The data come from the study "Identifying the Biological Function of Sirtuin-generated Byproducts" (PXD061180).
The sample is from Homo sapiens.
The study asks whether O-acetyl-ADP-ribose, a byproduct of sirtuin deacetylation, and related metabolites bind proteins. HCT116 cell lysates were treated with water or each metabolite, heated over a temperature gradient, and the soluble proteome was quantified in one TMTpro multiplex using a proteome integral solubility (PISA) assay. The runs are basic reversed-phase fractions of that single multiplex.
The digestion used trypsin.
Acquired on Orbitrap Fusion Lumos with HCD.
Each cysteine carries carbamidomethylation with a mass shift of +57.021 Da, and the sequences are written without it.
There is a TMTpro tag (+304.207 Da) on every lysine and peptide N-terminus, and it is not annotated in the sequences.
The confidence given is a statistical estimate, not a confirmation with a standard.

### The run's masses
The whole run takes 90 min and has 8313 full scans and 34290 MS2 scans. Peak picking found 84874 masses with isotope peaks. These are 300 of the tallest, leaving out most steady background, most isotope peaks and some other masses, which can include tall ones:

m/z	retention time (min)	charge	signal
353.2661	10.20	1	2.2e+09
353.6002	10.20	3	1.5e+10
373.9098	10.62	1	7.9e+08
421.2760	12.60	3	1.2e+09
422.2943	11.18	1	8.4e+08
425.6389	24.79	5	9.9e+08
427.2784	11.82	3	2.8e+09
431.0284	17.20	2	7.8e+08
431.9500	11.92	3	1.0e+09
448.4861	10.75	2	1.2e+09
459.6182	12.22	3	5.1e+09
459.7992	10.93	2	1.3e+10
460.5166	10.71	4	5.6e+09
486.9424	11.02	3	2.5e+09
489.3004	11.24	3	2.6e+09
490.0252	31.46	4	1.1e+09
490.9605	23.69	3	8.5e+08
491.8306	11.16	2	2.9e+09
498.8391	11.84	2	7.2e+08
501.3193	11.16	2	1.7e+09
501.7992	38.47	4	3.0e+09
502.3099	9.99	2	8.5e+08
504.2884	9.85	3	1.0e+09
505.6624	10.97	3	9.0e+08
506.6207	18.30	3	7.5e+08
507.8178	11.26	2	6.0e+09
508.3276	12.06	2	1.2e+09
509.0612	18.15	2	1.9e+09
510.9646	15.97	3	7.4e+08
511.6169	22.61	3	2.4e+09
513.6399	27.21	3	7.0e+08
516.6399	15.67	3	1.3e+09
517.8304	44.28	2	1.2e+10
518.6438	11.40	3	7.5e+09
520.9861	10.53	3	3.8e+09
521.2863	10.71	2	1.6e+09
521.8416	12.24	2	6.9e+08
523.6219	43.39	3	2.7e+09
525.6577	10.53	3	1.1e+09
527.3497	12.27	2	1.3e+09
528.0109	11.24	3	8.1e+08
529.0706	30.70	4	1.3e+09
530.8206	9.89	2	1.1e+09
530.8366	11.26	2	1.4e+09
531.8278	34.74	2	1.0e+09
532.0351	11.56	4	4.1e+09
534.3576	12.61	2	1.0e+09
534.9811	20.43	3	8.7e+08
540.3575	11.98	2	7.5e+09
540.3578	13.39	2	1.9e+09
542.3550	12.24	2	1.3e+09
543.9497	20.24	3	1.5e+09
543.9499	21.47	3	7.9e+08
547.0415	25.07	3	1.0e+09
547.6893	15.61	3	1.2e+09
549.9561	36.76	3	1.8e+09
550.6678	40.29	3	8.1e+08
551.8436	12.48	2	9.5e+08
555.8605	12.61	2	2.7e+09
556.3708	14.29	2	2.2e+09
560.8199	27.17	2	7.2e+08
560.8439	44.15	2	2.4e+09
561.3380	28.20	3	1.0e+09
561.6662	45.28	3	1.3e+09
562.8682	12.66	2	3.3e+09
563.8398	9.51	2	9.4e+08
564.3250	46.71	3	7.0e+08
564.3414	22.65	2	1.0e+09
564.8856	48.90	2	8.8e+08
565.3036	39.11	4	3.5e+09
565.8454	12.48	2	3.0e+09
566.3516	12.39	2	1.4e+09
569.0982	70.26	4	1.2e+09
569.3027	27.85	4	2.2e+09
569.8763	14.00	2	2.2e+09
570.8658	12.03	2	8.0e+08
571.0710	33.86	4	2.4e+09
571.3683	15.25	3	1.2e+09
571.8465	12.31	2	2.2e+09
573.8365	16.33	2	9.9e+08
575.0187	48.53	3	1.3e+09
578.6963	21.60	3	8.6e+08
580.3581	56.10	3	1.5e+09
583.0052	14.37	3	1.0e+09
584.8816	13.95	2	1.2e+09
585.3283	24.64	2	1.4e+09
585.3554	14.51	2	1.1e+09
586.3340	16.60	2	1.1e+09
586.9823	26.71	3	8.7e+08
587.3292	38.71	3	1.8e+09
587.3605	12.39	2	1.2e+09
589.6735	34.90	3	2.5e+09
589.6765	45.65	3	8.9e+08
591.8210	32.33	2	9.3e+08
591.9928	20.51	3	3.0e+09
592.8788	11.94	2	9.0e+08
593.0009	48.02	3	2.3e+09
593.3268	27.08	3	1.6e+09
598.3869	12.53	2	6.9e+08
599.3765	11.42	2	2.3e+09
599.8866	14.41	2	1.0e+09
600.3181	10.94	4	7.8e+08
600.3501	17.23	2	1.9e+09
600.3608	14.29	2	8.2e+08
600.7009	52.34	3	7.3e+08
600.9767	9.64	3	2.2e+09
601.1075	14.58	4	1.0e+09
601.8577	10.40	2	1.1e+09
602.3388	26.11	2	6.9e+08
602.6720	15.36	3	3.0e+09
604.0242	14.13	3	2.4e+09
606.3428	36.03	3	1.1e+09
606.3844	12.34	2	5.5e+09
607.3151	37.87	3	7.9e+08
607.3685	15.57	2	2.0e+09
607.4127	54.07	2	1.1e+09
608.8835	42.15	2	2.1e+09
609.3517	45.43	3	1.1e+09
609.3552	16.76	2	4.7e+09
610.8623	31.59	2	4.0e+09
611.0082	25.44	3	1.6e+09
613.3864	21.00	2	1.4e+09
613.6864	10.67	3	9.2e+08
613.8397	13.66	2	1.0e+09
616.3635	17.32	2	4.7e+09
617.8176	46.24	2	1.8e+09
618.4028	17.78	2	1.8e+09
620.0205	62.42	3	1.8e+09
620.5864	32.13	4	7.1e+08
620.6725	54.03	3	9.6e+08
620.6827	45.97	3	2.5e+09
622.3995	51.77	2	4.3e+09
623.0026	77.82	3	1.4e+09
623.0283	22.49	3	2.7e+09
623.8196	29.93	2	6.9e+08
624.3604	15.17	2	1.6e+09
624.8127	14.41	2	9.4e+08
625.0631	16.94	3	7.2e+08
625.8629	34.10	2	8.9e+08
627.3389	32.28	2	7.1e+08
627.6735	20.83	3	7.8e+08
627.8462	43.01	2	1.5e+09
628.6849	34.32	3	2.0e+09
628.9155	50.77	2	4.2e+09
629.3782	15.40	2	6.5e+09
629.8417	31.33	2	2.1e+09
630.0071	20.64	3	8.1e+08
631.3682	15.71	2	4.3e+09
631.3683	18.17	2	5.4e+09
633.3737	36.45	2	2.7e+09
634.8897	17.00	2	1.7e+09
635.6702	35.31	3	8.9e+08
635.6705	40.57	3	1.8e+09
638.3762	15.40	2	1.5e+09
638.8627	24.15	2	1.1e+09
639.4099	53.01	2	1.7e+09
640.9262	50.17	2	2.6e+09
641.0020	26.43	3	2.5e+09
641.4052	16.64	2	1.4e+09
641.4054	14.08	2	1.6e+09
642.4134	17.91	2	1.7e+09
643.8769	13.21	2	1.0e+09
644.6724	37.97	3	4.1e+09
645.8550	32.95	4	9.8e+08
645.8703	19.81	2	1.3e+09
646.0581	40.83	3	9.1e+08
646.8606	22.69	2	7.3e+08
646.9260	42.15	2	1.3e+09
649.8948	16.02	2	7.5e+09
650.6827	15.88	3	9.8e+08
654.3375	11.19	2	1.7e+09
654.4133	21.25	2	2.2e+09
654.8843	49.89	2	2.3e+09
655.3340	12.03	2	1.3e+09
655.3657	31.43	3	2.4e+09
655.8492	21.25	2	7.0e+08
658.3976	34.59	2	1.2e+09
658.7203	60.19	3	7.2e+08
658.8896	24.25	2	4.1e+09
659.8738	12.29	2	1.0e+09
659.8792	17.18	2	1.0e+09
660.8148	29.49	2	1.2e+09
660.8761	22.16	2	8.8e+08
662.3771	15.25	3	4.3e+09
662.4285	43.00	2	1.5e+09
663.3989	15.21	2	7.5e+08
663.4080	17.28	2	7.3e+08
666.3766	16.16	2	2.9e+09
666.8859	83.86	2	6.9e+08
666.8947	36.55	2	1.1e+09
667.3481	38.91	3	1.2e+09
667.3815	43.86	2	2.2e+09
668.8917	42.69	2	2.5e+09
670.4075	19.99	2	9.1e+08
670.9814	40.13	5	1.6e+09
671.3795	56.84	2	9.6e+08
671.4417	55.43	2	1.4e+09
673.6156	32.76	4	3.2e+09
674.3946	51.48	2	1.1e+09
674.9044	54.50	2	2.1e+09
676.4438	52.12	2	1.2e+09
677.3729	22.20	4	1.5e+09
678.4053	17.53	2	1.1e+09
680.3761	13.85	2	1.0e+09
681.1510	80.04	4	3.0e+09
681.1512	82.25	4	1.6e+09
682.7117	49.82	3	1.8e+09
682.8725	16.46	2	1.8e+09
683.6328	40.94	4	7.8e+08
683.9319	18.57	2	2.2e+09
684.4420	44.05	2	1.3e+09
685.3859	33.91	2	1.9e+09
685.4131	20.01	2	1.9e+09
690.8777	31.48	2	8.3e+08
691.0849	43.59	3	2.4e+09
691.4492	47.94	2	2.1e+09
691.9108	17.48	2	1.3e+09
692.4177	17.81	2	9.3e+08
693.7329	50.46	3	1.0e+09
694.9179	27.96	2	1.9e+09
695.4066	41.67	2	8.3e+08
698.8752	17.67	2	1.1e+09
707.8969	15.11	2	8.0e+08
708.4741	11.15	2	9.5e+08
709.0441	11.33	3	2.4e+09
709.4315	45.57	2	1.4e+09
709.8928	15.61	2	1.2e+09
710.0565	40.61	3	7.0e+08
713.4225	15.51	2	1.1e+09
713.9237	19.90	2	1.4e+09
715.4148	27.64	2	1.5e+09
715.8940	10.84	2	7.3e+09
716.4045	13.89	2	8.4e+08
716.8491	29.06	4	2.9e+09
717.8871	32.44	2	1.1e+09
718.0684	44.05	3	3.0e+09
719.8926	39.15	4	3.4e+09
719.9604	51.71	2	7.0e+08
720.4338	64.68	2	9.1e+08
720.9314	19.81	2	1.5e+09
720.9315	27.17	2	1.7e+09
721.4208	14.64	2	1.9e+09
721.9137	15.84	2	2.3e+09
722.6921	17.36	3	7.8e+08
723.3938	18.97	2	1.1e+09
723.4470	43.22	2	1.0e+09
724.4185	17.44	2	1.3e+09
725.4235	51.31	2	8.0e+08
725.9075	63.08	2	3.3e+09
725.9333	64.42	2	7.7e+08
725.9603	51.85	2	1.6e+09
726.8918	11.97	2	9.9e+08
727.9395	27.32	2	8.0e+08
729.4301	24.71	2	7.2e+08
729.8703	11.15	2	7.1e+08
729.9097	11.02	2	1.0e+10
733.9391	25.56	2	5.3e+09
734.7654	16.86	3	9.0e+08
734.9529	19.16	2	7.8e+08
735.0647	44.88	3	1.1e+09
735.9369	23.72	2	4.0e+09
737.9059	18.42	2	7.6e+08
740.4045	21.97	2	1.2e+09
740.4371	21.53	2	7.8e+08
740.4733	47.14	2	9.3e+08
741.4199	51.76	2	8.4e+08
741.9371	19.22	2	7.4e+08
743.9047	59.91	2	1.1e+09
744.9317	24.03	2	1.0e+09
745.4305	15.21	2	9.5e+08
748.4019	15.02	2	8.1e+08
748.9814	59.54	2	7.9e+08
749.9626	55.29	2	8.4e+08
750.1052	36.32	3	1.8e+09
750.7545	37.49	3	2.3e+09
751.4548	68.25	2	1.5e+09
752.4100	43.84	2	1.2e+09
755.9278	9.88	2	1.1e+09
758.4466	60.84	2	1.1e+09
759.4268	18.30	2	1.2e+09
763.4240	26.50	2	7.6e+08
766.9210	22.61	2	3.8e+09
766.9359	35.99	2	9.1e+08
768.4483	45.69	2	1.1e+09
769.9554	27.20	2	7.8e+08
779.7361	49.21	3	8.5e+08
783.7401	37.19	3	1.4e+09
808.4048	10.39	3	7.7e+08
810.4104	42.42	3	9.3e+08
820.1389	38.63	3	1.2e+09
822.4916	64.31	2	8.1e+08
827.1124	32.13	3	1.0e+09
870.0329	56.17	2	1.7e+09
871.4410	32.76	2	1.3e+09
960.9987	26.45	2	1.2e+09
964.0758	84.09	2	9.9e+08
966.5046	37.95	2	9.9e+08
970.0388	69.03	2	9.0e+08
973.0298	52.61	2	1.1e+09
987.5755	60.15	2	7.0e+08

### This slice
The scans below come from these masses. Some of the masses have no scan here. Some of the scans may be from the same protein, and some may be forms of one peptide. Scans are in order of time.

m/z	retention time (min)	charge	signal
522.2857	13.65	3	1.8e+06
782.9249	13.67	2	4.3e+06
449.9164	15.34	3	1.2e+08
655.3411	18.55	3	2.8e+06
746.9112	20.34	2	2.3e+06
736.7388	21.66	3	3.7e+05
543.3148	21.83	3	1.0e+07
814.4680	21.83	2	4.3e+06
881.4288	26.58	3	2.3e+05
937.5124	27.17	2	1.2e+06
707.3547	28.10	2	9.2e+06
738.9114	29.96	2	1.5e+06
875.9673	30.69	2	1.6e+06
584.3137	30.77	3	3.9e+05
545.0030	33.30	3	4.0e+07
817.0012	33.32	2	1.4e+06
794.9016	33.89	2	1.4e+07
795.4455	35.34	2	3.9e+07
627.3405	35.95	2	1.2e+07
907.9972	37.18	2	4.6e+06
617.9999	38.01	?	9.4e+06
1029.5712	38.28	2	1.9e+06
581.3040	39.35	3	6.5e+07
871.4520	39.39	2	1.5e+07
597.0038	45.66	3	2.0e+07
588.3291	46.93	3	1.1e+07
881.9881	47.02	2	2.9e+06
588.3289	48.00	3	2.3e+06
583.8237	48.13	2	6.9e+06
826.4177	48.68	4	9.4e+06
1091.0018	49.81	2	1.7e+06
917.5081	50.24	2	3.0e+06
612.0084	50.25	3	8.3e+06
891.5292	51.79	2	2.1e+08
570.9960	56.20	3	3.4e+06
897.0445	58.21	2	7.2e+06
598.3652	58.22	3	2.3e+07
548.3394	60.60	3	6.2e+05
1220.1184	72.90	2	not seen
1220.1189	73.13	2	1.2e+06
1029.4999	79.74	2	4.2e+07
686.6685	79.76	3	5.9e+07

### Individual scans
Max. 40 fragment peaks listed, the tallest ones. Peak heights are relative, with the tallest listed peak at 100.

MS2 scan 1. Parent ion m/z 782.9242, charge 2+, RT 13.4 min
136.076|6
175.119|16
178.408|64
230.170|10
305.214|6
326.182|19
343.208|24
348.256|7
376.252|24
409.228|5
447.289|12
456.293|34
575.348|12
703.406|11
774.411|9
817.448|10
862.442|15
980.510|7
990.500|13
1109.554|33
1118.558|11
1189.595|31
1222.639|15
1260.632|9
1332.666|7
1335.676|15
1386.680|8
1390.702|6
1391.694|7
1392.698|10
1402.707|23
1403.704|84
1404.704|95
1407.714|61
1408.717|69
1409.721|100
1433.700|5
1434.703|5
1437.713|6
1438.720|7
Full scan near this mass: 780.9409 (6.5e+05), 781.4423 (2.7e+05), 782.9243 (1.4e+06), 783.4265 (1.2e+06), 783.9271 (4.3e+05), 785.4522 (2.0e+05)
Annotation: imm Y (136.08), y1 (175.12), intact tag (305.21), y3-NH3 (326.18), y3 (343.21), a1 (348.26), b1 (376.25), b2 (447.29), y4 (456.29), b3 (575.35), b4 (703.41), p-NH3++ (774.41), b6 (817.45), y8 (862.44), b7 (980.51), y9 (990.50), b8 (1109.55), y10 (1118.56), y11 (1189.60), b9 (1222.64)
Rank 1: AAQQGGYEIPAR 0.99
Protein: Kinesin light chain 1 (KLC1, Q07866) (or a close relative)

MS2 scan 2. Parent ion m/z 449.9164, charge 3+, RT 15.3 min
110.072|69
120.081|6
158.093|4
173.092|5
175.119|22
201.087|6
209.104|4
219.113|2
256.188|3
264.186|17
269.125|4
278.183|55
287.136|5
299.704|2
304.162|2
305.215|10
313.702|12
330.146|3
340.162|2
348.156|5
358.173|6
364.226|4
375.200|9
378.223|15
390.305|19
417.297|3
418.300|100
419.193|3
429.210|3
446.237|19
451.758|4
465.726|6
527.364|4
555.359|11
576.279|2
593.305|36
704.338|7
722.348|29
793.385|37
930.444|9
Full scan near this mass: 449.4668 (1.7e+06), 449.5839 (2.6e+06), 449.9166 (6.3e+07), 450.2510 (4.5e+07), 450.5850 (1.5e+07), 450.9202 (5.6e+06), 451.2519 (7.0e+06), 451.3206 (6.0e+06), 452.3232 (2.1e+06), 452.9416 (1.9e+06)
Annotation: imm H (110.07), imm F (120.08), y1-NH3 (158.09), internal AE-CO (173.09), y1 (175.12), internal AE (201.09), internal HA (209.10), internal FA (219.11), b2++ (278.18), y2-NH3 (287.14), y2 (304.16), intact tag (305.22), b3++ (313.70), internal AEF-H2O (330.15), internal AEF (348.16), y3-NH3 (358.17), y3 (375.20), b4++ (378.22), a1 (390.31), b1 (418.30), internal AEFA (419.19), y4-NH3 (429.21), y4 (446.24), b5++ (451.76), y8++ (465.73), a2 (527.36), b2 (555.36), y5-NH3 (576.28), y5 (593.31), y6-H2O (704.34), y6 (722.35), y7 (793.39), y8 (930.44)
Rank 1: LHAEFAAER 0.99
Protein: dCTP pyrophosphatase 1 (DCTPP1, Q9H773)

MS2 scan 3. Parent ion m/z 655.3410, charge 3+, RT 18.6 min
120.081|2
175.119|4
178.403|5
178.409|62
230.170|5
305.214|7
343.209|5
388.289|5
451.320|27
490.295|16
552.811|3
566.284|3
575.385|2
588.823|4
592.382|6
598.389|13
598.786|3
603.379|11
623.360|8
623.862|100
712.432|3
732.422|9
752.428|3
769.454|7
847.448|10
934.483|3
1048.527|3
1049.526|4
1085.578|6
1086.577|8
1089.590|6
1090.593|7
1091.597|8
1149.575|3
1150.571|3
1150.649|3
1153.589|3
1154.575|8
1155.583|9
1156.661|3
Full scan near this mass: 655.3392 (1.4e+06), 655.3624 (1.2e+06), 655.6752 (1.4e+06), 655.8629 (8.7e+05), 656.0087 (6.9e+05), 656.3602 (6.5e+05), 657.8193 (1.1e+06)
Annotation: imm F (120.08), intact tag (305.21), y1 (451.32), b2 (490.30), a3 (575.39), y2 (598.39), b3 (603.38), y3 (712.43), b4 (732.42), y4-NH3 (752.43), y4 (769.45), b5 (847.45), b6 (934.48), b7 (1048.53)
Rank 1: GQLEDSNM(ox)GNFK 0.99
Protein: Sorting nexin-16 (SNX16, P57768)

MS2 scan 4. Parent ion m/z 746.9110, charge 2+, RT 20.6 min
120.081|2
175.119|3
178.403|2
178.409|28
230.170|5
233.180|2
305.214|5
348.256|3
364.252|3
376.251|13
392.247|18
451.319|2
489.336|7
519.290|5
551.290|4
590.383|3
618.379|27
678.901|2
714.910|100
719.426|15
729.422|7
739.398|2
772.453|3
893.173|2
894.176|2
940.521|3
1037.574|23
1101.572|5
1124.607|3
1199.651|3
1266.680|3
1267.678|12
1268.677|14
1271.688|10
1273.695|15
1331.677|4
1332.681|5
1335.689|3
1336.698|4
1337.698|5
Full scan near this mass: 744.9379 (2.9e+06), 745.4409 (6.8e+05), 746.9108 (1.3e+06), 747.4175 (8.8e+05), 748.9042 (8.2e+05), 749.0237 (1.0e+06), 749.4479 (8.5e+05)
Annotation: y1 (175.12), intact tag (305.21), a1 (364.25), b1 (392.25), y10-CH4SO++ (519.29), y10++ (551.29), p-CH4SO++ (714.91), b5 (772.45), y9-CH4SO (940.52), y10-CH4SO (1037.57), y10 (1101.57)
Rank 1: SPPSVQSLAM(ox)R 0.90
Protein: Histone-lysine N-methyltransferase EHMT2 (EHMT2, Q96KQ7)

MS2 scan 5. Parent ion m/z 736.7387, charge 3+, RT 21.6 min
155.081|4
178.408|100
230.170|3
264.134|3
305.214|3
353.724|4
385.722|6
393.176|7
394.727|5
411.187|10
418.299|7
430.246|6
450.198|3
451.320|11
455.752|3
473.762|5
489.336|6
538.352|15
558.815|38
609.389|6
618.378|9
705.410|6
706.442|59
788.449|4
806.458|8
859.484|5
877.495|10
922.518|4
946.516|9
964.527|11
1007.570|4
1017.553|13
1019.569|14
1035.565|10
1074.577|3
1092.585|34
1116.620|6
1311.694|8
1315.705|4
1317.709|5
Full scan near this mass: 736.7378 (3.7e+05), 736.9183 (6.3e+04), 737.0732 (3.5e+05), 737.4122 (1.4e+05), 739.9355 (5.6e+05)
Annotation: internal GP (155.08), intact tag (305.21), y4++ (353.72), internal PPSE (411.19), b1 (418.30), y1 (451.32), b2 (489.34), y2 (538.35), y8++ (558.82), y3 (609.39), b3 (618.38), b4 (705.41), y4 (706.44), b5-H2O (788.45), b5 (806.46), b6-H2O (859.48), b6 (877.50), y6 (922.52), b7-H2O (946.52), b7 (964.53), a8 (1007.57), b8-H2O (1017.55), y7 (1019.57), b8 (1035.57), b9-H2O (1074.58), b9 (1092.59), y8 (1116.62)
Rank 1: LAESTASAGPPSEPASK 0.99
Protein: Zinc finger homeobox protein 3 (ZFHX3, Q15911)

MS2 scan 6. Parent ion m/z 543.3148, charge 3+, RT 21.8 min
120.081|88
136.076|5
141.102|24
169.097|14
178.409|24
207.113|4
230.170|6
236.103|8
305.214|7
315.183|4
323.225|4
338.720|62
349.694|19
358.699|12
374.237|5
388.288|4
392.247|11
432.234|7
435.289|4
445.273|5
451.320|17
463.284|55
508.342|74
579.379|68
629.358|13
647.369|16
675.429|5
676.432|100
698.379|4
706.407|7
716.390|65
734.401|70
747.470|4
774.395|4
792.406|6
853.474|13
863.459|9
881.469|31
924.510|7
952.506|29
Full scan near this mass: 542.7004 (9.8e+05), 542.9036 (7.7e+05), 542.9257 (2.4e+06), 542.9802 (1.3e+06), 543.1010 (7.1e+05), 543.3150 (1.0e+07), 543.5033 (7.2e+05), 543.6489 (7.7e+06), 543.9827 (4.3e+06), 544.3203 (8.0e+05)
Annotation: imm F (120.08), internal AP-CO (141.10), internal AP (169.10), intact tag (305.21), y4++ (338.72), y5++ (374.24), b1 (392.25), a2 (435.29), b2-H2O (445.27), y1 (451.32), b2 (463.28), y2 (508.34), y3 (579.38), b4-H2O (629.36), b4 (647.37), y4 (676.43), a5 (706.41), b5-H2O (716.39), b5 (734.40), y5 (747.47), a6 (853.47), b6-H2O (863.46), b6 (881.47), a7 (924.51), b7 (952.51)
Rank 1: SAPSSFAPAGK 0.99
Protein: Proline and serine-rich protein 2 (PROSER2, Q86WR7)

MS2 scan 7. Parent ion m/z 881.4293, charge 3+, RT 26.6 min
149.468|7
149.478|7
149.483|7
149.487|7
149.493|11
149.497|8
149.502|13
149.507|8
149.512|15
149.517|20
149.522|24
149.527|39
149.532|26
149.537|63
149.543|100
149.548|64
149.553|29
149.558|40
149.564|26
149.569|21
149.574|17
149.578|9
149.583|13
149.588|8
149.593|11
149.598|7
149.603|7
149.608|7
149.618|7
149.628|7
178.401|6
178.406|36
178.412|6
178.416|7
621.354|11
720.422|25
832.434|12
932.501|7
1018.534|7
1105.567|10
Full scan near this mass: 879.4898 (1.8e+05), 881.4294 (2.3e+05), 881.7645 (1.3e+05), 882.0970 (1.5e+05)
Annotation: b3 (621.35), b4 (720.42), y7 (832.43), b6 (932.50), y9 (1018.53), y10 (1105.57)
Rank 1: QTSVPDQM(ox)DNTSSVCSSPLIR 0.90
Protein: Sorting nexin-16 (SNX16, P57768)

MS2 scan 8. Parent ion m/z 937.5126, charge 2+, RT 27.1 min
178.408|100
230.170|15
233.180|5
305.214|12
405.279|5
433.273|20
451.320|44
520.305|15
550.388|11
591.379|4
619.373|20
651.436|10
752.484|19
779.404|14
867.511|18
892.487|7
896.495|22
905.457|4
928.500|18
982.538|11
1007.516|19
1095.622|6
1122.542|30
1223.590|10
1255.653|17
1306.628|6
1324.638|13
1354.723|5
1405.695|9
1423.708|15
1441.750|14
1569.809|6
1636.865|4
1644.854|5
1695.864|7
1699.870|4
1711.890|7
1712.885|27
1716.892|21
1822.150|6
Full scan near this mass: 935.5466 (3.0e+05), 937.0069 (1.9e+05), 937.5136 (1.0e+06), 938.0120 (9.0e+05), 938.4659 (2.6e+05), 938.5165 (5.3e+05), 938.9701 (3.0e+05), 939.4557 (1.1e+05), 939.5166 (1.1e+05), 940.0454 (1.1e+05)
Annotation: intact tag (305.21), a1 (405.28), b1 (433.27), y1 (451.32), b2 (520.31), y2 (550.39), a3 (591.38), b3 (619.37), y3 (651.44), y4 (752.48), b4 (779.40), y5 (867.51), b5 (892.49), p-H2O++ (928.50), y6 (982.54), b6 (1007.52), y7 (1095.62), b7 (1122.54), b8 (1223.59), y8 (1255.65), b9-H2O (1306.63), b9 (1324.64), y9 (1354.72), b10-H2O (1405.70), b10 (1423.71), y10 (1441.75)
Rank 1: QSVCLDDTTVK 0.99
Protein: Ras-related protein Rab-5B (RAB5B, P61020)

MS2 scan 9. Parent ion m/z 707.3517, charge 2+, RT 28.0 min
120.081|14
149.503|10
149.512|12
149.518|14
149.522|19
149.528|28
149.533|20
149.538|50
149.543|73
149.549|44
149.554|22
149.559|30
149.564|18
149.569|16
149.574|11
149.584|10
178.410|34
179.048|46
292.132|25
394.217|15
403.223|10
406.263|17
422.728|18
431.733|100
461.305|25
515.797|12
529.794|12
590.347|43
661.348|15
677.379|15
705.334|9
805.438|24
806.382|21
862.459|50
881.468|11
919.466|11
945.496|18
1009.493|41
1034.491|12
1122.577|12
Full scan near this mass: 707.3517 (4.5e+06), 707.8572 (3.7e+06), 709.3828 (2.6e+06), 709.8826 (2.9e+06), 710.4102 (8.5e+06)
Annotation: y1 (179.05), y2 (292.13), b2 (461.31), b3 (590.35), b4 (677.38), b5 (805.44), b6 (862.46), b7-CH4SO (945.50), b7 (1009.49), b8 (1122.58)
Rank 1: GVESQGM(ox)LLC 0.90
Protein: Tyrosine--tRNA ligase, cytoplasmic (YARS1, P54577)

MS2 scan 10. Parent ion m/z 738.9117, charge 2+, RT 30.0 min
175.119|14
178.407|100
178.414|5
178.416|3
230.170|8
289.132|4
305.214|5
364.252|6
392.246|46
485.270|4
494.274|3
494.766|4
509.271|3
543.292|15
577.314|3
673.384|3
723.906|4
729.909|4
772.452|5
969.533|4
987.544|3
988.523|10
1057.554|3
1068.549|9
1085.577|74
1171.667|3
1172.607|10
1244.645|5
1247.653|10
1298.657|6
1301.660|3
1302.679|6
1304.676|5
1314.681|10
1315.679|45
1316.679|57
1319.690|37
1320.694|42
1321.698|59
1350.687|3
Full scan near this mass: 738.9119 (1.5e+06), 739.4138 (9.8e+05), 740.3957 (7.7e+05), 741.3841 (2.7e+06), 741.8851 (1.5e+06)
Compared with scan 4, the neutral mass is about 16.00 Da lighter. Recurring here: that scan's b1, b5 and y1. Shifted by that mass, divided by the ion's charge: scan 4's y10 to 1085.58, y10++ to 543.29.
Annotation: y1 (175.12), y2-NH3 (289.13), intact tag (305.21), a1 (364.25), b1 (392.25), y9++ (494.77), internal PPSVQ (509.27), y10++ (543.29), y5 (577.31), b4 (673.38), p-H2O++ (729.91), b5 (772.45), b7-H2O (969.53), b7 (987.54), y9 (988.52), y10-NH3 (1068.55), y10 (1085.58), b9 (1171.67)
Rank 1: SPPSVQSLAMR 0.99
Protein: Histone-lysine N-methyltransferase EHMT2 (EHMT2, Q96KQ7)

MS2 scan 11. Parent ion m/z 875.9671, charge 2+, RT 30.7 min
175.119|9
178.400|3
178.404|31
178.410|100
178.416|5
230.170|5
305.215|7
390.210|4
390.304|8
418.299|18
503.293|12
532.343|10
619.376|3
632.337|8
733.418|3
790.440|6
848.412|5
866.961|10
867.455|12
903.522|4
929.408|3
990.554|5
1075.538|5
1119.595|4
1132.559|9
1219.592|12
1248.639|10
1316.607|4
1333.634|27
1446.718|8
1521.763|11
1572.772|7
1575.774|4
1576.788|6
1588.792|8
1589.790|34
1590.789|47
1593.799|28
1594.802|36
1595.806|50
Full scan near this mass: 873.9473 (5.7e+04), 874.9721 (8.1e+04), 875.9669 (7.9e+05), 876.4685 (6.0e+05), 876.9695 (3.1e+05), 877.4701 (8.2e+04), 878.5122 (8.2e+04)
Annotation: y1 (175.12), intact tag (305.22), y4 (390.21), a1 (390.30), b1 (418.30), y5 (503.29), b2 (532.34), b3 (619.38), y6 (632.34), b5 (733.42), b6 (790.44), y8 (848.41), p-H2O++ (866.96), p-NH3++ (867.46), b7 (903.52), b8 (990.55), y11 (1075.54), b9 (1119.60), y12 (1132.56), y13 (1219.59), b10 (1248.64), y14-NH3 (1316.61), y14 (1333.63)
Rank 1: LNSGGGLSEELGSAR 0.99
Protein: Histone-lysine N-methyltransferase EHMT2 (EHMT2, Q96KQ7)

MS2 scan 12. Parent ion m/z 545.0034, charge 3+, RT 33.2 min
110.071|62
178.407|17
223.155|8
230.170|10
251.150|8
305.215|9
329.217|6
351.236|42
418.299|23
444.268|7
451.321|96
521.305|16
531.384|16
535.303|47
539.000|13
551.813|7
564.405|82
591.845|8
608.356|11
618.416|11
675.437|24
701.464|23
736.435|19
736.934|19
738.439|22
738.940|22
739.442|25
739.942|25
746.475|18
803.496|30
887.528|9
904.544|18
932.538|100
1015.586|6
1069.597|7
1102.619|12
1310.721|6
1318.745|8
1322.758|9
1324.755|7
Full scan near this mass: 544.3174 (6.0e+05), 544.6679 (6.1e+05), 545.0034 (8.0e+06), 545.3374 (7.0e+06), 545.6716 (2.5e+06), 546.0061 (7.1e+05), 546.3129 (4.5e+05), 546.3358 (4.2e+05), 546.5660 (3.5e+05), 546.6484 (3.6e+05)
Annotation: imm H (110.07), internal HI-CO (223.16), internal HI (251.15), intact tag (305.22), y3++ (351.24), b1 (418.30), y1 (451.32), b2 (531.38), b7++ (535.30), p-H2O+++ (539.00), y7++ (551.81), y2 (564.41), b8++ (591.85), y8++ (608.36), y3 (701.46), a6 (904.54), b6 (932.54), b7 (1069.60), y7 (1102.62)
Rank 1: LLQADSHIK 0.95
Protein: Probable E3 ubiquitin-protein ligase HERC6 (HERC6, Q8IVU3)

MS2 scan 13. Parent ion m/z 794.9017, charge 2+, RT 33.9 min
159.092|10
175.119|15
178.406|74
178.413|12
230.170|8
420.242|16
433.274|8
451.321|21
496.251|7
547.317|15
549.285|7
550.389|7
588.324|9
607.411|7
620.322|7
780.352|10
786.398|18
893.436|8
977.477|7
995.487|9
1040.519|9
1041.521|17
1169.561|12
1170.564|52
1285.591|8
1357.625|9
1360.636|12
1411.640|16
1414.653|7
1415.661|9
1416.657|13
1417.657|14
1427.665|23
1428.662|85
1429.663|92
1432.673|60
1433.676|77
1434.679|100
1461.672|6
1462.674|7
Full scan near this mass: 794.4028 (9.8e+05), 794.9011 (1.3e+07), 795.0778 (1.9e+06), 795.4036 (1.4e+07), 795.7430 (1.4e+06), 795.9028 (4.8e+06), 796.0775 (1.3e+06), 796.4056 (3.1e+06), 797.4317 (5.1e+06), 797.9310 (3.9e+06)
Annotation: y1 (175.12), b1 (420.24), y4 (496.25), b2 (549.29), b3 (620.32), b4 (780.35), b5 (893.44), y9 (1040.52), y10 (1169.56)
Rank 1: DEACLTVSFSR 0.90
Protein: Geranylgeranyl transferase type-2 subunit alpha (RABGGTA, Q92696)

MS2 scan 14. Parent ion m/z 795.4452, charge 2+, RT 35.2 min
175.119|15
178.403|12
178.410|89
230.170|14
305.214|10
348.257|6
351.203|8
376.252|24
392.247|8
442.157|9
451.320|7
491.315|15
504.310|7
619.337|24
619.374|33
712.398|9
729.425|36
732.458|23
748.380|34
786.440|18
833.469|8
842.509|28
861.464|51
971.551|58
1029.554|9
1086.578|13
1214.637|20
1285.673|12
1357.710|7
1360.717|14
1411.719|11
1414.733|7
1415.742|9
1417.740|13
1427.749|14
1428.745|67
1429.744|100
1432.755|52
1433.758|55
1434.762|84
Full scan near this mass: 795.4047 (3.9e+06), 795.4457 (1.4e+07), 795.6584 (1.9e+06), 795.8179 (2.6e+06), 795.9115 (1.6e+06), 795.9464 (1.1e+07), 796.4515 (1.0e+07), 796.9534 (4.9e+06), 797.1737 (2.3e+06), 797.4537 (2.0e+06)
Annotation: y1 (175.12), intact tag (305.21), a1 (348.26), b1 (376.25), b2 (504.31), b3 (619.34), y7-NH3 (712.40), y7 (729.43), b4 (748.38), p-H2O++ (786.44), a5 (833.47), y8 (842.51), b5 (861.46), y9 (971.55), b7 (1029.55), y10 (1086.58), y11 (1214.64)
Rank 1: AQDEIPALSVSR 0.99
Protein: 26S proteasome regulatory subunit 6B (PSMC4, P43686)

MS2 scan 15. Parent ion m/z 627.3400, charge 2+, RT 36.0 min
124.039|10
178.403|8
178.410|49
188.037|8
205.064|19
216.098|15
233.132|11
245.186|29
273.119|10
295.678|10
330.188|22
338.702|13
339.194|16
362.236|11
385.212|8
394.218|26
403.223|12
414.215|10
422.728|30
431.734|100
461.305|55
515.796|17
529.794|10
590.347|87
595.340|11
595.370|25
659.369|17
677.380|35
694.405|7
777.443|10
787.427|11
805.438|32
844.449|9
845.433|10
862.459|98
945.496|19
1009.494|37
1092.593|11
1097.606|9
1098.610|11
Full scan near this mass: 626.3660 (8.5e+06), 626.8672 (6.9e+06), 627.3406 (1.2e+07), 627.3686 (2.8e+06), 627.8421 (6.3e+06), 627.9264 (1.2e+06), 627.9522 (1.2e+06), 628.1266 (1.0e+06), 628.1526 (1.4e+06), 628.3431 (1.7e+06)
Compared with scan 9, the neutral mass is about 160.02 Da lighter. Recurring here: scan 9's b2, b3, b4, b5, b6 and b7.
Annotation: internal GM(ox) (205.06), internal SQ (216.10), y2 (245.19), internal SQG (273.12), b1 (362.24), b2 (461.31), b3 (590.35), p-CH4SO++ (595.34), b4-H2O (659.37), b4 (677.38), a5 (777.44), b5-H2O (787.43), b5 (805.44), b6-H2O (844.45), b6-NH3 (845.43), b6 (862.46), b7-CH4SO (945.50), b7 (1009.49)
Rank 1: GVESQGM(ox)LL 0.99
Protein: Tyrosine--tRNA ligase, cytoplasmic (YARS1, P54577)

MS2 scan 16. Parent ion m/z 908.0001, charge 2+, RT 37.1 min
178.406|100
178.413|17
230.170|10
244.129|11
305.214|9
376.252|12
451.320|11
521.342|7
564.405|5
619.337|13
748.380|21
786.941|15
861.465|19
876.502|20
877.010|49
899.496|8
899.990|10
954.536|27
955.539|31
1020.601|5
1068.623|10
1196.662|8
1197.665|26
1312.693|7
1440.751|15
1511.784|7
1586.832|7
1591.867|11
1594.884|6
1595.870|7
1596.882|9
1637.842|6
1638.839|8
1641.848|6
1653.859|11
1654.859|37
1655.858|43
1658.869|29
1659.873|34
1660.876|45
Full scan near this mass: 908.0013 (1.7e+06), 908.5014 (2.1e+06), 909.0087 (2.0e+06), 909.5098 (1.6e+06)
Compared with scan 14, this peptide measures about 225.11 Da heavier. The peaks in common include scan 14's b1, b3, b4 and b5. Moved by the same mass: scan 14's y7 to 954.54 (y9 here), y9 to 1196.66 (y11 here).
Annotation: y2 (244.13), intact tag (305.21), b1 (376.25), b3 (619.34), b4 (748.38), b5 (861.47), p-NH3++ (899.50), p-NH3++ isotope (899.99), y9 (954.54), y9 isotope (955.54), y11 (1196.66)
Rank 1: AQDEIPALSVSRPQ 0.70
Protein: 26S proteasome regulatory subunit 6B (PSMC4, P43686), if the peptide is right

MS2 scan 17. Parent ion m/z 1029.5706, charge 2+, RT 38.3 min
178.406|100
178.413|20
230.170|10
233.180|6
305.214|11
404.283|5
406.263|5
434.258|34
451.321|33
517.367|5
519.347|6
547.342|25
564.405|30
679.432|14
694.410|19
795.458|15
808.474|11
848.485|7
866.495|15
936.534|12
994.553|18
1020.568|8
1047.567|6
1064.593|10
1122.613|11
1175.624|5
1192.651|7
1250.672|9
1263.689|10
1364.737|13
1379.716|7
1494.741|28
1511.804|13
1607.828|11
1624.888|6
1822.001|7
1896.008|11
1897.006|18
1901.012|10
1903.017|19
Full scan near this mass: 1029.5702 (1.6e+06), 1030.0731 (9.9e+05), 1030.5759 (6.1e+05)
Annotation: intact tag (305.21), a1 (406.26), b1 (434.26), y1 (451.32), a2 (519.35), b2 (547.34), y2 (564.41), y3 (679.43), b3 (694.41), b4 (795.46), y4 (808.47), b5-H2O (848.49), b5 (866.50), y5 (936.53), b6 (994.55), p-H2O++ (1020.57), y6-NH3 (1047.57), y6 (1064.59), b7 (1122.61), y7-NH3 (1175.62), y7 (1192.65), b8 (1250.67), y8 (1263.69), y9 (1364.74), b9 (1379.72), b10 (1494.74), y10 (1511.80), b11 (1607.83), y11 (1624.89)
Rank 1: EIFTAQQQEDIK 0.99
Protein: FAS-associated factor 1 (FAF1, Q9UNN5)

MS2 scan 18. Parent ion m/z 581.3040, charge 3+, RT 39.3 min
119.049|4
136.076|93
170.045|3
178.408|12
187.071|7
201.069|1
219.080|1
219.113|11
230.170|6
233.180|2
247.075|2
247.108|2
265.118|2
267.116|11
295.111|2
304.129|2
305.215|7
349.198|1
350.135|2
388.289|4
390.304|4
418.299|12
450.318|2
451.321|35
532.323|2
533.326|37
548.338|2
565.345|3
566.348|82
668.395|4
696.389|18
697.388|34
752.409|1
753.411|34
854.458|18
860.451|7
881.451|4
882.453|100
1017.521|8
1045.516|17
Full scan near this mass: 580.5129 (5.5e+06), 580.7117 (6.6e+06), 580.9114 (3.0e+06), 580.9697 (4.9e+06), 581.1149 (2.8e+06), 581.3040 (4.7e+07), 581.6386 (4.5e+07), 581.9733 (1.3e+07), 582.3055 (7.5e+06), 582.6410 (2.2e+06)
Annotation: imm Y (136.08), internal GE (187.07), internal MD-CO (219.08), internal MD (247.08), internal YM-CO (267.12), internal YM (295.11), intact tag (305.22), y3++ (349.20), internal YGE (350.14), a1 (390.30), b1 (418.30), y1 (451.32), b2 (533.33), y2-H2O (548.34), y2 (566.35), a3 (668.40), b3 (696.39), y3 (697.39), b4 (753.41), a5 (854.46), y4 (860.45), b5 (882.45), a6 (1017.52), b6 (1045.52)
Rank 1: IDYGEYMDK 0.99
Protein: Single-stranded DNA-binding protein, mitochondrial (SSBP1, Q04837)

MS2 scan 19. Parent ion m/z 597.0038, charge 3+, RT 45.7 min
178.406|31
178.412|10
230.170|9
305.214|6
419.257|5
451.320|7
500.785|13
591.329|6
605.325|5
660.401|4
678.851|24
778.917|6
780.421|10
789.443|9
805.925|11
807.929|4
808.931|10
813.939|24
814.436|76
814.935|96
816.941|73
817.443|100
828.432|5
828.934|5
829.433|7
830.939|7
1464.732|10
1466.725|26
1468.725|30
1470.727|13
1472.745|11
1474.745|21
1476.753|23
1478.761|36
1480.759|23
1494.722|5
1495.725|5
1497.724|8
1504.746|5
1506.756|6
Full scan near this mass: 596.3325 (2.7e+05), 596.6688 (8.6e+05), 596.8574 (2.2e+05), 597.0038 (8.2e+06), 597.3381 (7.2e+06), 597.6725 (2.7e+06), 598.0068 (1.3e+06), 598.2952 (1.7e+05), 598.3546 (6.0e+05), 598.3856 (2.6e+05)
Annotation: intact tag (305.21), b1 (419.26), y1 (451.32), y6++ (500.79), p-NH3+++ (591.33), b3 (660.40), b4 (789.44)
Rank 1: NLQEVLGEEK with a sodium ion in place of a proton (+21.982 Da) (unlocalised) 0.30
Protein: Tyrosine--tRNA ligase, cytoplasmic (YARS1, P54577), if the peptide is right

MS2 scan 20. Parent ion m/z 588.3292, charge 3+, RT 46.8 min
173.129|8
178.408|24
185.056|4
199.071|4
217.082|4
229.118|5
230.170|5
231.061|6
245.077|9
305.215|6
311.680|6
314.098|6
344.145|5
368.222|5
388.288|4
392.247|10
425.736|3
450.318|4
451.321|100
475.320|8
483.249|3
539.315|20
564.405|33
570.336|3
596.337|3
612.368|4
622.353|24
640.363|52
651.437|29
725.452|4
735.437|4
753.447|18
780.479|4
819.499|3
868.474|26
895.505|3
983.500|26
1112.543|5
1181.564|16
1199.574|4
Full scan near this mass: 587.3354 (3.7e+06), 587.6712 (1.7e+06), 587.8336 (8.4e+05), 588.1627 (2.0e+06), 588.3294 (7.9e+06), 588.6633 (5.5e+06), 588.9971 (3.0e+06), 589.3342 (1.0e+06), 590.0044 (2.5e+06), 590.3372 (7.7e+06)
Annotation: internal ES-H2O (199.07), internal ES (217.08), internal LD (229.12), internal DD (231.06), internal DE (245.08), intact tag (305.22), internal LDD (344.15), b1 (392.25), y1 (451.32), b2 (539.32), y2 (564.41), a3 (612.37), b3-H2O (622.35), b3 (640.36), y3 (651.44), a4 (725.45), b4-H2O (735.44), b4 (753.45), y4 (780.48), b5 (868.47), y5 (895.51), b6 (983.50), b7 (1112.54), b8-H2O (1181.56), b8 (1199.57)
Rank 1: SFTLDDESLK 0.99
Protein: Proline and serine-rich protein 2 (PROSER2, Q86WR7)

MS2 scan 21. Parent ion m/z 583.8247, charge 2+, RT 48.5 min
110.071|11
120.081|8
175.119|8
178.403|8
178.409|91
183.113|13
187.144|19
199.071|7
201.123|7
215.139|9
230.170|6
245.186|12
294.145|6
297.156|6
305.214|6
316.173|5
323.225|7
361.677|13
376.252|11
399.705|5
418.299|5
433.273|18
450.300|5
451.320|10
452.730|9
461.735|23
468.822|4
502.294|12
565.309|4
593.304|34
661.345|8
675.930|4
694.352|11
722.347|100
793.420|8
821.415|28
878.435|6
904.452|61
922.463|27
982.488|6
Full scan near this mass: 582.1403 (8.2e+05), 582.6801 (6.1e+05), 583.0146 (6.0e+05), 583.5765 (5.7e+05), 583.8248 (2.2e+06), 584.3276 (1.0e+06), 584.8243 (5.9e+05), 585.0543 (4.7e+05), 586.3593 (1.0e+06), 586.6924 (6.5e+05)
Annotation: internal VT-H2O (183.11), internal TI-CO (187.14), internal VT (201.12), internal TI (215.14), y2 (245.19), intact tag (305.21), b1 (376.25), b2 (433.27), a3 (565.31), b3 (593.30), a4 (694.35), b4 (722.35), a5 (793.42), b5 (821.42), b6-H2O (904.45), b6 (922.46)
Rank 1: AGCEVTIL 0.99
Protein: Tyrosine--tRNA ligase, cytoplasmic (YARS1, P54577)

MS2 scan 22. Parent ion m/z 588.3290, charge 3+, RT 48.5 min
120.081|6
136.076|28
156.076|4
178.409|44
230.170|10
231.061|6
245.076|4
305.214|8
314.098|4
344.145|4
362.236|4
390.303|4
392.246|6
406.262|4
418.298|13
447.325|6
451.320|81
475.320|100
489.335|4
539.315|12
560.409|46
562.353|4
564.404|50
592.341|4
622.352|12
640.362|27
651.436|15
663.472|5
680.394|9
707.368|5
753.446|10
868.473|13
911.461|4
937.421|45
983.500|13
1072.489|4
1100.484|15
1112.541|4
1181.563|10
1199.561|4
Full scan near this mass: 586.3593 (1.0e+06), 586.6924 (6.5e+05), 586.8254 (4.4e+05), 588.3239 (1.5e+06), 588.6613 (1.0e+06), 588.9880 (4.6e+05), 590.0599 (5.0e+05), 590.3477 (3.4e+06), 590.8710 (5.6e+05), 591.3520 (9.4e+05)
Same precursor as scan 20, but 2 min later. The peaks in common include scan 20's b3, b4, b5, b6, b7, y1, y2 and y3.
Annotation: imm F (120.08), internal DD (231.06), internal DE (245.08), intact tag (305.21), internal LDD (344.15), b1 (392.25), y1 (451.32), b2 (539.32), y2 (564.40), b3-H2O (622.35), b3 (640.36), y3 (651.44), b4 (753.45), b5 (868.47), b6 (983.50), b7 (1112.54), b8-H2O (1181.56)
Rank 1: SFTLDDESLK 0.99
Protein: Proline and serine-rich protein 2 (PROSER2, Q86WR7)

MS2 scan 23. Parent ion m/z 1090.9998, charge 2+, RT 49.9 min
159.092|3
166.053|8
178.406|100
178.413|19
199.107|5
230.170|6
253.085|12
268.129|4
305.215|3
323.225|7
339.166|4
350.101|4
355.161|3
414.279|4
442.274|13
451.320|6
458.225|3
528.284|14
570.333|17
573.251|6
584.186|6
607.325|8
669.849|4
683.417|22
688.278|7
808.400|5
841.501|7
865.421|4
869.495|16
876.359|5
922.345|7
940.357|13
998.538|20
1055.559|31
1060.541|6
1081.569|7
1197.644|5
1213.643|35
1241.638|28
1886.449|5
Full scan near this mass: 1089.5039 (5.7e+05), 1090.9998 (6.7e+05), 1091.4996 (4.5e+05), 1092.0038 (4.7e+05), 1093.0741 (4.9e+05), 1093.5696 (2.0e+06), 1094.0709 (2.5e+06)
Annotation: imm W (159.09), y1 (166.05), internal PT (199.11), y2 (253.09), intact tag (305.22), y3-H2O (350.10), a1 (414.28), b1 (442.27), internal PTSAT (458.23), b2 (570.33), internal PTSATD (573.25), y5 (584.19), b8++ (669.85), b3 (683.42), a4 (841.50), b4 (869.50), y9-CH4SO (876.36), y9-H2O (922.35), y9 (940.36), b5 (998.54), b6 (1055.56), a7 (1213.64), b7 (1241.64)
Rank 1: HQLWEGWPTSATDDSM(ox) 0.99
Protein: FAS-associated factor 1 (FAF1, Q9UNN5)

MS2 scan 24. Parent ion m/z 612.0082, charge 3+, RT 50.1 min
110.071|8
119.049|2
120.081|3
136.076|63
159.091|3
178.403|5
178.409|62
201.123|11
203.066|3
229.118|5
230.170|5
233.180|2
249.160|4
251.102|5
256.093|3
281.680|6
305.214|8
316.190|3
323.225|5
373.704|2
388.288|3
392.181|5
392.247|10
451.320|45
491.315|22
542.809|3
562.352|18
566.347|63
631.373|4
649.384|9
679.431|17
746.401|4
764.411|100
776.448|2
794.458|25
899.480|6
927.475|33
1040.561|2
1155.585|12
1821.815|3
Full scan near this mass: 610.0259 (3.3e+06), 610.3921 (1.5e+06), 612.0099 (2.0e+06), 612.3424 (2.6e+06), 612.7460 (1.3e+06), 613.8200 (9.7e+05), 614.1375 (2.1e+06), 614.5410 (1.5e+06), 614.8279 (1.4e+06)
Annotation: imm Y (136.08), internal LD-CO (201.12), internal SD (203.07), internal LD (229.12), intact tag (305.21), internal DYL (392.18), b1 (392.25), y1 (451.32), b2 (491.32), b3 (562.35), y2 (566.35), b4-H2O (631.37), b4 (649.38), y3 (679.43), b5-H2O (746.40), b5 (764.41), y4-H2O (776.45), y4 (794.46), a6 (899.48), b6 (927.48), b7 (1040.56), b8 (1155.59)
Rank 1: SVASDYLDLDK 0.99
Protein: RAD51-associated protein 1 (RAD51AP1, Q96B01)

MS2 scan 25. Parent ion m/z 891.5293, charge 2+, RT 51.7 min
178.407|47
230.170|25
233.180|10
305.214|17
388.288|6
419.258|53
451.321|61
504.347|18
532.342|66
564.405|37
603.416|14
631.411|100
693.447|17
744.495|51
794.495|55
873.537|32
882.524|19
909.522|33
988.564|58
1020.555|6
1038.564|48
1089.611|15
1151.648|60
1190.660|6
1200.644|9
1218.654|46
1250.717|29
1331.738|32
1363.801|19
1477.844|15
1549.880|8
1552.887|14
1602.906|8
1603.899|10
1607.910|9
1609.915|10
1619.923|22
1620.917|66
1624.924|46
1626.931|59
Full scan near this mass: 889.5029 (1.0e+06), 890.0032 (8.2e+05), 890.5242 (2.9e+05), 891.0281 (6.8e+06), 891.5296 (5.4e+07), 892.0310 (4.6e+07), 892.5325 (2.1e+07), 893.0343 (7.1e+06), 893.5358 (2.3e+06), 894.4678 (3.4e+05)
Annotation: nothing assigned
Rank 1: no confident match

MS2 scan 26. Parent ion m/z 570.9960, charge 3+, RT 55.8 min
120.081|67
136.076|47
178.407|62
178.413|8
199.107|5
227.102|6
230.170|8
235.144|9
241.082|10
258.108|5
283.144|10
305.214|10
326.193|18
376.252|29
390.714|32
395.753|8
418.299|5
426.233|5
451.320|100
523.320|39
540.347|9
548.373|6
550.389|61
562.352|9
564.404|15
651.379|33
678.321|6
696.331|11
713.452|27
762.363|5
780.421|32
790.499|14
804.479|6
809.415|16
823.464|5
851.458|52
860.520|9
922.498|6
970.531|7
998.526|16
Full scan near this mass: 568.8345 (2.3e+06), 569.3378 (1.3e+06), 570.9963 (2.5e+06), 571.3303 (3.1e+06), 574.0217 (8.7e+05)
Annotation: imm F (120.08), imm Y (136.08), internal QE (258.11), intact tag (305.21), b1 (376.25), y1 (451.32), b2 (523.32), y2 (550.39), b3 (651.38), y3 (713.45), b4 (780.42), a5 (823.46), b5 (851.46), y4 (860.52), a6 (970.53), b6 (998.53)
Rank 1: AFQEAFYVK 0.99
Protein: FAS-associated factor 1 (FAF1, Q9UNN5)

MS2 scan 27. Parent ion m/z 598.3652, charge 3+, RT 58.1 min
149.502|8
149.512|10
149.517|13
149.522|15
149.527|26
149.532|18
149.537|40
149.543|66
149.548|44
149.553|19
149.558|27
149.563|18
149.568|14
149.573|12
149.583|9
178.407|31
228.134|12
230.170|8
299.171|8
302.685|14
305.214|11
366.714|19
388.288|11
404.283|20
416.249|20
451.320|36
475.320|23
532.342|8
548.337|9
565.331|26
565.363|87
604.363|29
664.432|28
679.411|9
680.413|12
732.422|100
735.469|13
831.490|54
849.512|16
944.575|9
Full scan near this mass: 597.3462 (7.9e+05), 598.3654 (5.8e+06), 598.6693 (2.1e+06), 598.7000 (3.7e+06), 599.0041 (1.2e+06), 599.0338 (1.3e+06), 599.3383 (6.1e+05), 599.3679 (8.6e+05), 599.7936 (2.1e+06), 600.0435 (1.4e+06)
Annotation: internal QV (228.13), internal LNA (299.17), intact tag (305.21), b1 (404.28), y1 (451.32), b2 (475.32), y2-NH3 (548.34), y2 (565.36), b3 (604.36), y3 (664.43), b4 (732.42), y4 (735.47), b5 (831.49), y5 (849.51), b6 (944.58)
Rank 1: VAEQVLNAVNK 0.99
Protein: Retinoid-inducible serine carboxypeptidase (SCPEP1, Q9HB40)

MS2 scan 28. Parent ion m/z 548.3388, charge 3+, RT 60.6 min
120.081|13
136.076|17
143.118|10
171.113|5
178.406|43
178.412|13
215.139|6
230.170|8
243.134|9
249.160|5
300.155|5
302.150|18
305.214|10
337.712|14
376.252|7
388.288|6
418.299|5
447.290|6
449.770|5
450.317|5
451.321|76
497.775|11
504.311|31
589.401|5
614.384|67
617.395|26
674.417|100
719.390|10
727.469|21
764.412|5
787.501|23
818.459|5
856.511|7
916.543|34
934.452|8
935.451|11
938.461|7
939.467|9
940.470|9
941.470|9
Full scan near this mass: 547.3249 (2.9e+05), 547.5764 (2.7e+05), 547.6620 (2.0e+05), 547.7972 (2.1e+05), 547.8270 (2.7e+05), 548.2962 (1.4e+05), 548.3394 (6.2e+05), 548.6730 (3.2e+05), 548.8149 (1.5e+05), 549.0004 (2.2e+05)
Annotation: imm Y (136.08), internal GI-CO (143.12), internal GI (171.11), internal LE-CO (215.14), internal LE (243.13), internal GLE (300.16), intact tag (305.21), b1 (376.25), b2 (447.29), y1 (451.32), b3 (504.31), a4 (589.40), y2 (614.38), b4 (617.40), b5 (674.42), y3 (727.47), b6 (787.50), y4 (856.51), b7 (916.54)
Rank 1: AAGIGLELYK 0.99
Protein: Retinoid-inducible serine carboxypeptidase (SCPEP1, Q9HB40)

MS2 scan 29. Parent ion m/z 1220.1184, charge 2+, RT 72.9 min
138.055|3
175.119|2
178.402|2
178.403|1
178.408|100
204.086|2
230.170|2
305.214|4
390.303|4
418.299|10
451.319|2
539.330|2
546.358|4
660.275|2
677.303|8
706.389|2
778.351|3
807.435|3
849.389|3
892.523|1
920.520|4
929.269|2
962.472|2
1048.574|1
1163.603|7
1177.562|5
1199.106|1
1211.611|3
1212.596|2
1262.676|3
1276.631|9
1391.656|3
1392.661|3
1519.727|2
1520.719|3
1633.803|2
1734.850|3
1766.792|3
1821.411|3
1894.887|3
Annotation: y1 (175.12), intact tag (305.21), a1 (390.30), b1 (418.30), b2 (546.36), y6-NH3 (660.28), y6 (677.30), b3 (706.39), y7 (778.35), b4 (807.44), y8 (849.39), a5 (892.52), b5 (920.52), y9 (962.47), b6 (1048.57), b7 (1163.60), y12 (1177.56), p-NH3++ (1211.61), b8 (1262.68), y13 (1276.63), y14 (1391.66), y14 isotope (1392.66), y15 (1519.73)
Rank 1: IQCTLQDVGSALATPCSSAR 0.99
Protein: Corrinoid adenosyltransferase MMAB (MMAB, Q96EY8)

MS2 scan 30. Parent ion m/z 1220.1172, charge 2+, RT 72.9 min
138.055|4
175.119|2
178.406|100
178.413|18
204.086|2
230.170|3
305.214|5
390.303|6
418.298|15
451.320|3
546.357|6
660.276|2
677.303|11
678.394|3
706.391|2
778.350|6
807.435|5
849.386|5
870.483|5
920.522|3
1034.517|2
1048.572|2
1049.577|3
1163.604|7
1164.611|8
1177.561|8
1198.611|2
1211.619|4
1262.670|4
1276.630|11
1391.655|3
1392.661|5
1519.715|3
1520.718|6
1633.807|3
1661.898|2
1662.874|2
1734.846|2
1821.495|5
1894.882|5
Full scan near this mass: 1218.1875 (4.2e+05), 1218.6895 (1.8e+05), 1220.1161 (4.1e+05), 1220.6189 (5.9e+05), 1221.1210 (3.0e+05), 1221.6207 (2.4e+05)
The same precursor as scan 29 and at about the same time. Recurring here: that scan's y1, y6, y7, y8, y12, y13, y14 and y15.
Annotation: y1 (175.12), intact tag (305.21), a1 (390.30), b1 (418.30), b2 (546.36), y6-NH3 (660.28), y6 (677.30), a3 (678.39), b3 (706.39), y7 (778.35), b4 (807.44), y8 (849.39), b5 (920.52), b6 (1048.57), b6 isotope (1049.58), b7 (1163.60), b7 isotope (1164.61), y12 (1177.56), b8 (1262.67), y13 (1276.63), y14 (1391.66), y15 (1519.72), b13 (1661.90)
Rank 1: IQCTLQDVGSALATPCSSAR 0.99
Protein: Corrinoid adenosyltransferase MMAB (MMAB, Q96EY8)

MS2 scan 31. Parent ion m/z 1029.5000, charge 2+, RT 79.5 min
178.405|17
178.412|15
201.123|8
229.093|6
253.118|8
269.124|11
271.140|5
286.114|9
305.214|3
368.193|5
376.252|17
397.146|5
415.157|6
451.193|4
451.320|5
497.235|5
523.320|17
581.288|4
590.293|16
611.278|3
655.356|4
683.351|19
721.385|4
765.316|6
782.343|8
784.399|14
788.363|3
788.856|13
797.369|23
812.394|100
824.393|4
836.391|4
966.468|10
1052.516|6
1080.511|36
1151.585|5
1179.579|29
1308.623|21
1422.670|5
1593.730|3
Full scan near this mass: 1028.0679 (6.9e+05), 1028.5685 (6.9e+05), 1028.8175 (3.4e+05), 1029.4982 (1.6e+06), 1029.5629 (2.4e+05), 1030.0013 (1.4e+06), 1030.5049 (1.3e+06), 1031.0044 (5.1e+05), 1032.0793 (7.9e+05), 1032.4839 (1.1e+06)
Annotation: internal LS (201.12), internal NN (229.09), y2 (253.12), internal PGN (269.12), internal GNV (271.14), internal NNG (286.11), intact tag (305.21), internal PGNV (368.19), b1 (376.25), internal ENNG (415.16), internal PGNVE (497.24), b2 (523.32), internal PGNVEN (611.28), a3 (655.36), b3 (683.35), a4 (784.40), b4 (812.39), b6 (966.47), a7 (1052.52), b7 (1080.51), a8 (1151.59), b8 (1179.58), b9 (1308.62), b10 (1422.67), b12 (1593.73)
Rank 1: AFCEPGNVENNGVLSF 0.99
Protein: Tyrosine--tRNA ligase, cytoplasmic (YARS1, P54577)

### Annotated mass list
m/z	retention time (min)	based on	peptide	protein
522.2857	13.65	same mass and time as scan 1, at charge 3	AAQQGGYEIPAR	KLC1 (or a close relative)
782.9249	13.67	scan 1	AAQQGGYEIPAR	KLC1 (or a close relative)
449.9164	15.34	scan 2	LHAEFAAER	DCTPP1
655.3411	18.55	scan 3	GQLEDSNM(ox)GNFK	SNX16
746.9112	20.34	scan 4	SPPSVQSLAM(ox)R	EHMT2
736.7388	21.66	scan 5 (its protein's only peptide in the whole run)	LAESTASAGPPSEPASK	ZFHX3 (rests on one peptide)
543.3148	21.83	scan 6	SAPSSFAPAGK	PROSER2
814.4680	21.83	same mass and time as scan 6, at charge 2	SAPSSFAPAGK	PROSER2
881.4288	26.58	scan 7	QTSVPDQM(ox)DNTSSVCSSPLIR	SNX16
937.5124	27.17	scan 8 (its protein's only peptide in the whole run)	QSVCLDDTTVK	RAB5B (rests on one peptide)
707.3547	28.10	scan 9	GVESQGM(ox)LLC	YARS1
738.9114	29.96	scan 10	SPPSVQSLAMR	EHMT2
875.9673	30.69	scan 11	LNSGGGLSEELGSAR	EHMT2
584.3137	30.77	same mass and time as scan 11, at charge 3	LNSGGGLSEELGSAR	EHMT2
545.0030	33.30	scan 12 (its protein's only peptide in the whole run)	LLQADSHIK	HERC6 (rests on one peptide)
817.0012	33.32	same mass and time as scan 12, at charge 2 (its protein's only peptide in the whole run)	LLQADSHIK	HERC6 (rests on one peptide)
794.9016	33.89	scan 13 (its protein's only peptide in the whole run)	DEACLTVSFSR	RABGGTA (rests on one peptide)
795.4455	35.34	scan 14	AQDEIPALSVSR	PSMC4
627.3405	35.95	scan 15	GVESQGM(ox)LL	YARS1
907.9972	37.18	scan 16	AQDEIPALSVSRPQ (uncertain)	PSMC4, if the peptide is right
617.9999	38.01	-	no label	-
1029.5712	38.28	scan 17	EIFTAQQQEDIK	FAF1
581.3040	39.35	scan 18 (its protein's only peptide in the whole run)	IDYGEYMDK	SSBP1 (rests on one peptide)
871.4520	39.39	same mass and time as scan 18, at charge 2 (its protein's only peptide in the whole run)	IDYGEYMDK	SSBP1 (rests on one peptide)
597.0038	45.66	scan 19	NLQEVLGEEK plus a sodium ion in place of a proton (+21.982 Da), site not determined (only a guess)	YARS1, if the peptide is right
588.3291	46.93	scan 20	SFTLDDESLK	PROSER2
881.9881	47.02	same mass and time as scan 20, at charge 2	SFTLDDESLK	PROSER2
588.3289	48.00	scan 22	SFTLDDESLK	PROSER2
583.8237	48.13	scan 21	AGCEVTIL	YARS1
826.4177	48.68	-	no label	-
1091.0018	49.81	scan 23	HQLWEGWPTSATDDSM(ox)	FAF1
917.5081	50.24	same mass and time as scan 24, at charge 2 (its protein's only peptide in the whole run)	SVASDYLDLDK	RAD51AP1 (rests on one peptide)
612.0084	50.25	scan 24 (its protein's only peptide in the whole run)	SVASDYLDLDK	RAD51AP1 (rests on one peptide)
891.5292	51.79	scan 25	no label	-
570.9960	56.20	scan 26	AFQEAFYVK	FAF1
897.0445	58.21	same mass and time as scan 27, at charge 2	VAEQVLNAVNK	SCPEP1
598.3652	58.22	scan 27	VAEQVLNAVNK	SCPEP1
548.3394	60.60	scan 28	AAGIGLELYK	SCPEP1
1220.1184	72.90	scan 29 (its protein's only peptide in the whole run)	IQCTLQDVGSALATPCSSAR	MMAB (rests on one peptide)
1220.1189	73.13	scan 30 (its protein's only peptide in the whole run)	IQCTLQDVGSALATPCSSAR	MMAB (rests on one peptide)
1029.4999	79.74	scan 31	AFCEPGNVENNGVLSF	YARS1
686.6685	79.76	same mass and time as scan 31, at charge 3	AFCEPGNVENNGVLSF	YARS1

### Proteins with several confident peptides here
- Scans 3 and 7: 2 peptides of Sorting nexin-16 (SNX16, P57768). These scans cover residues 42-74 of its 344 residues.
- Scans 4, 10 and 11: 2 peptides of Histone-lysine N-methyltransferase EHMT2 (EHMT2, Q96KQ7). These scans cover residues 140-150 and 230-244 of its 1210 residues.
- Scans 6, 20 and 22: 2 peptides of Proline and serine-rich protein 2 (PROSER2, Q86WR7). These scans cover residues 43-52 and 354-364 of its 435 residues.
- Scans 9, 15, 21 and 31: 4 peptides of Tyrosine--tRNA ligase, cytoplasmic (YARS1, P54577). These scans cover residues 65-72, 248-263 and 433-442 of its 528 residues. Scan 19 may belong here too.
- Scans 17, 23 and 26: 3 peptides of FAS-associated factor 1 (FAF1, Q9UNN5). These scans cover residues 234-249, 360-368 and 485-496 of its 650 residues.
- Scans 27 and 28: 2 peptides of Retinoid-inducible serine carboxypeptidase (SCPEP1, Q9HB40). These scans cover residues 173-182 and 233-243 of its 452 residues.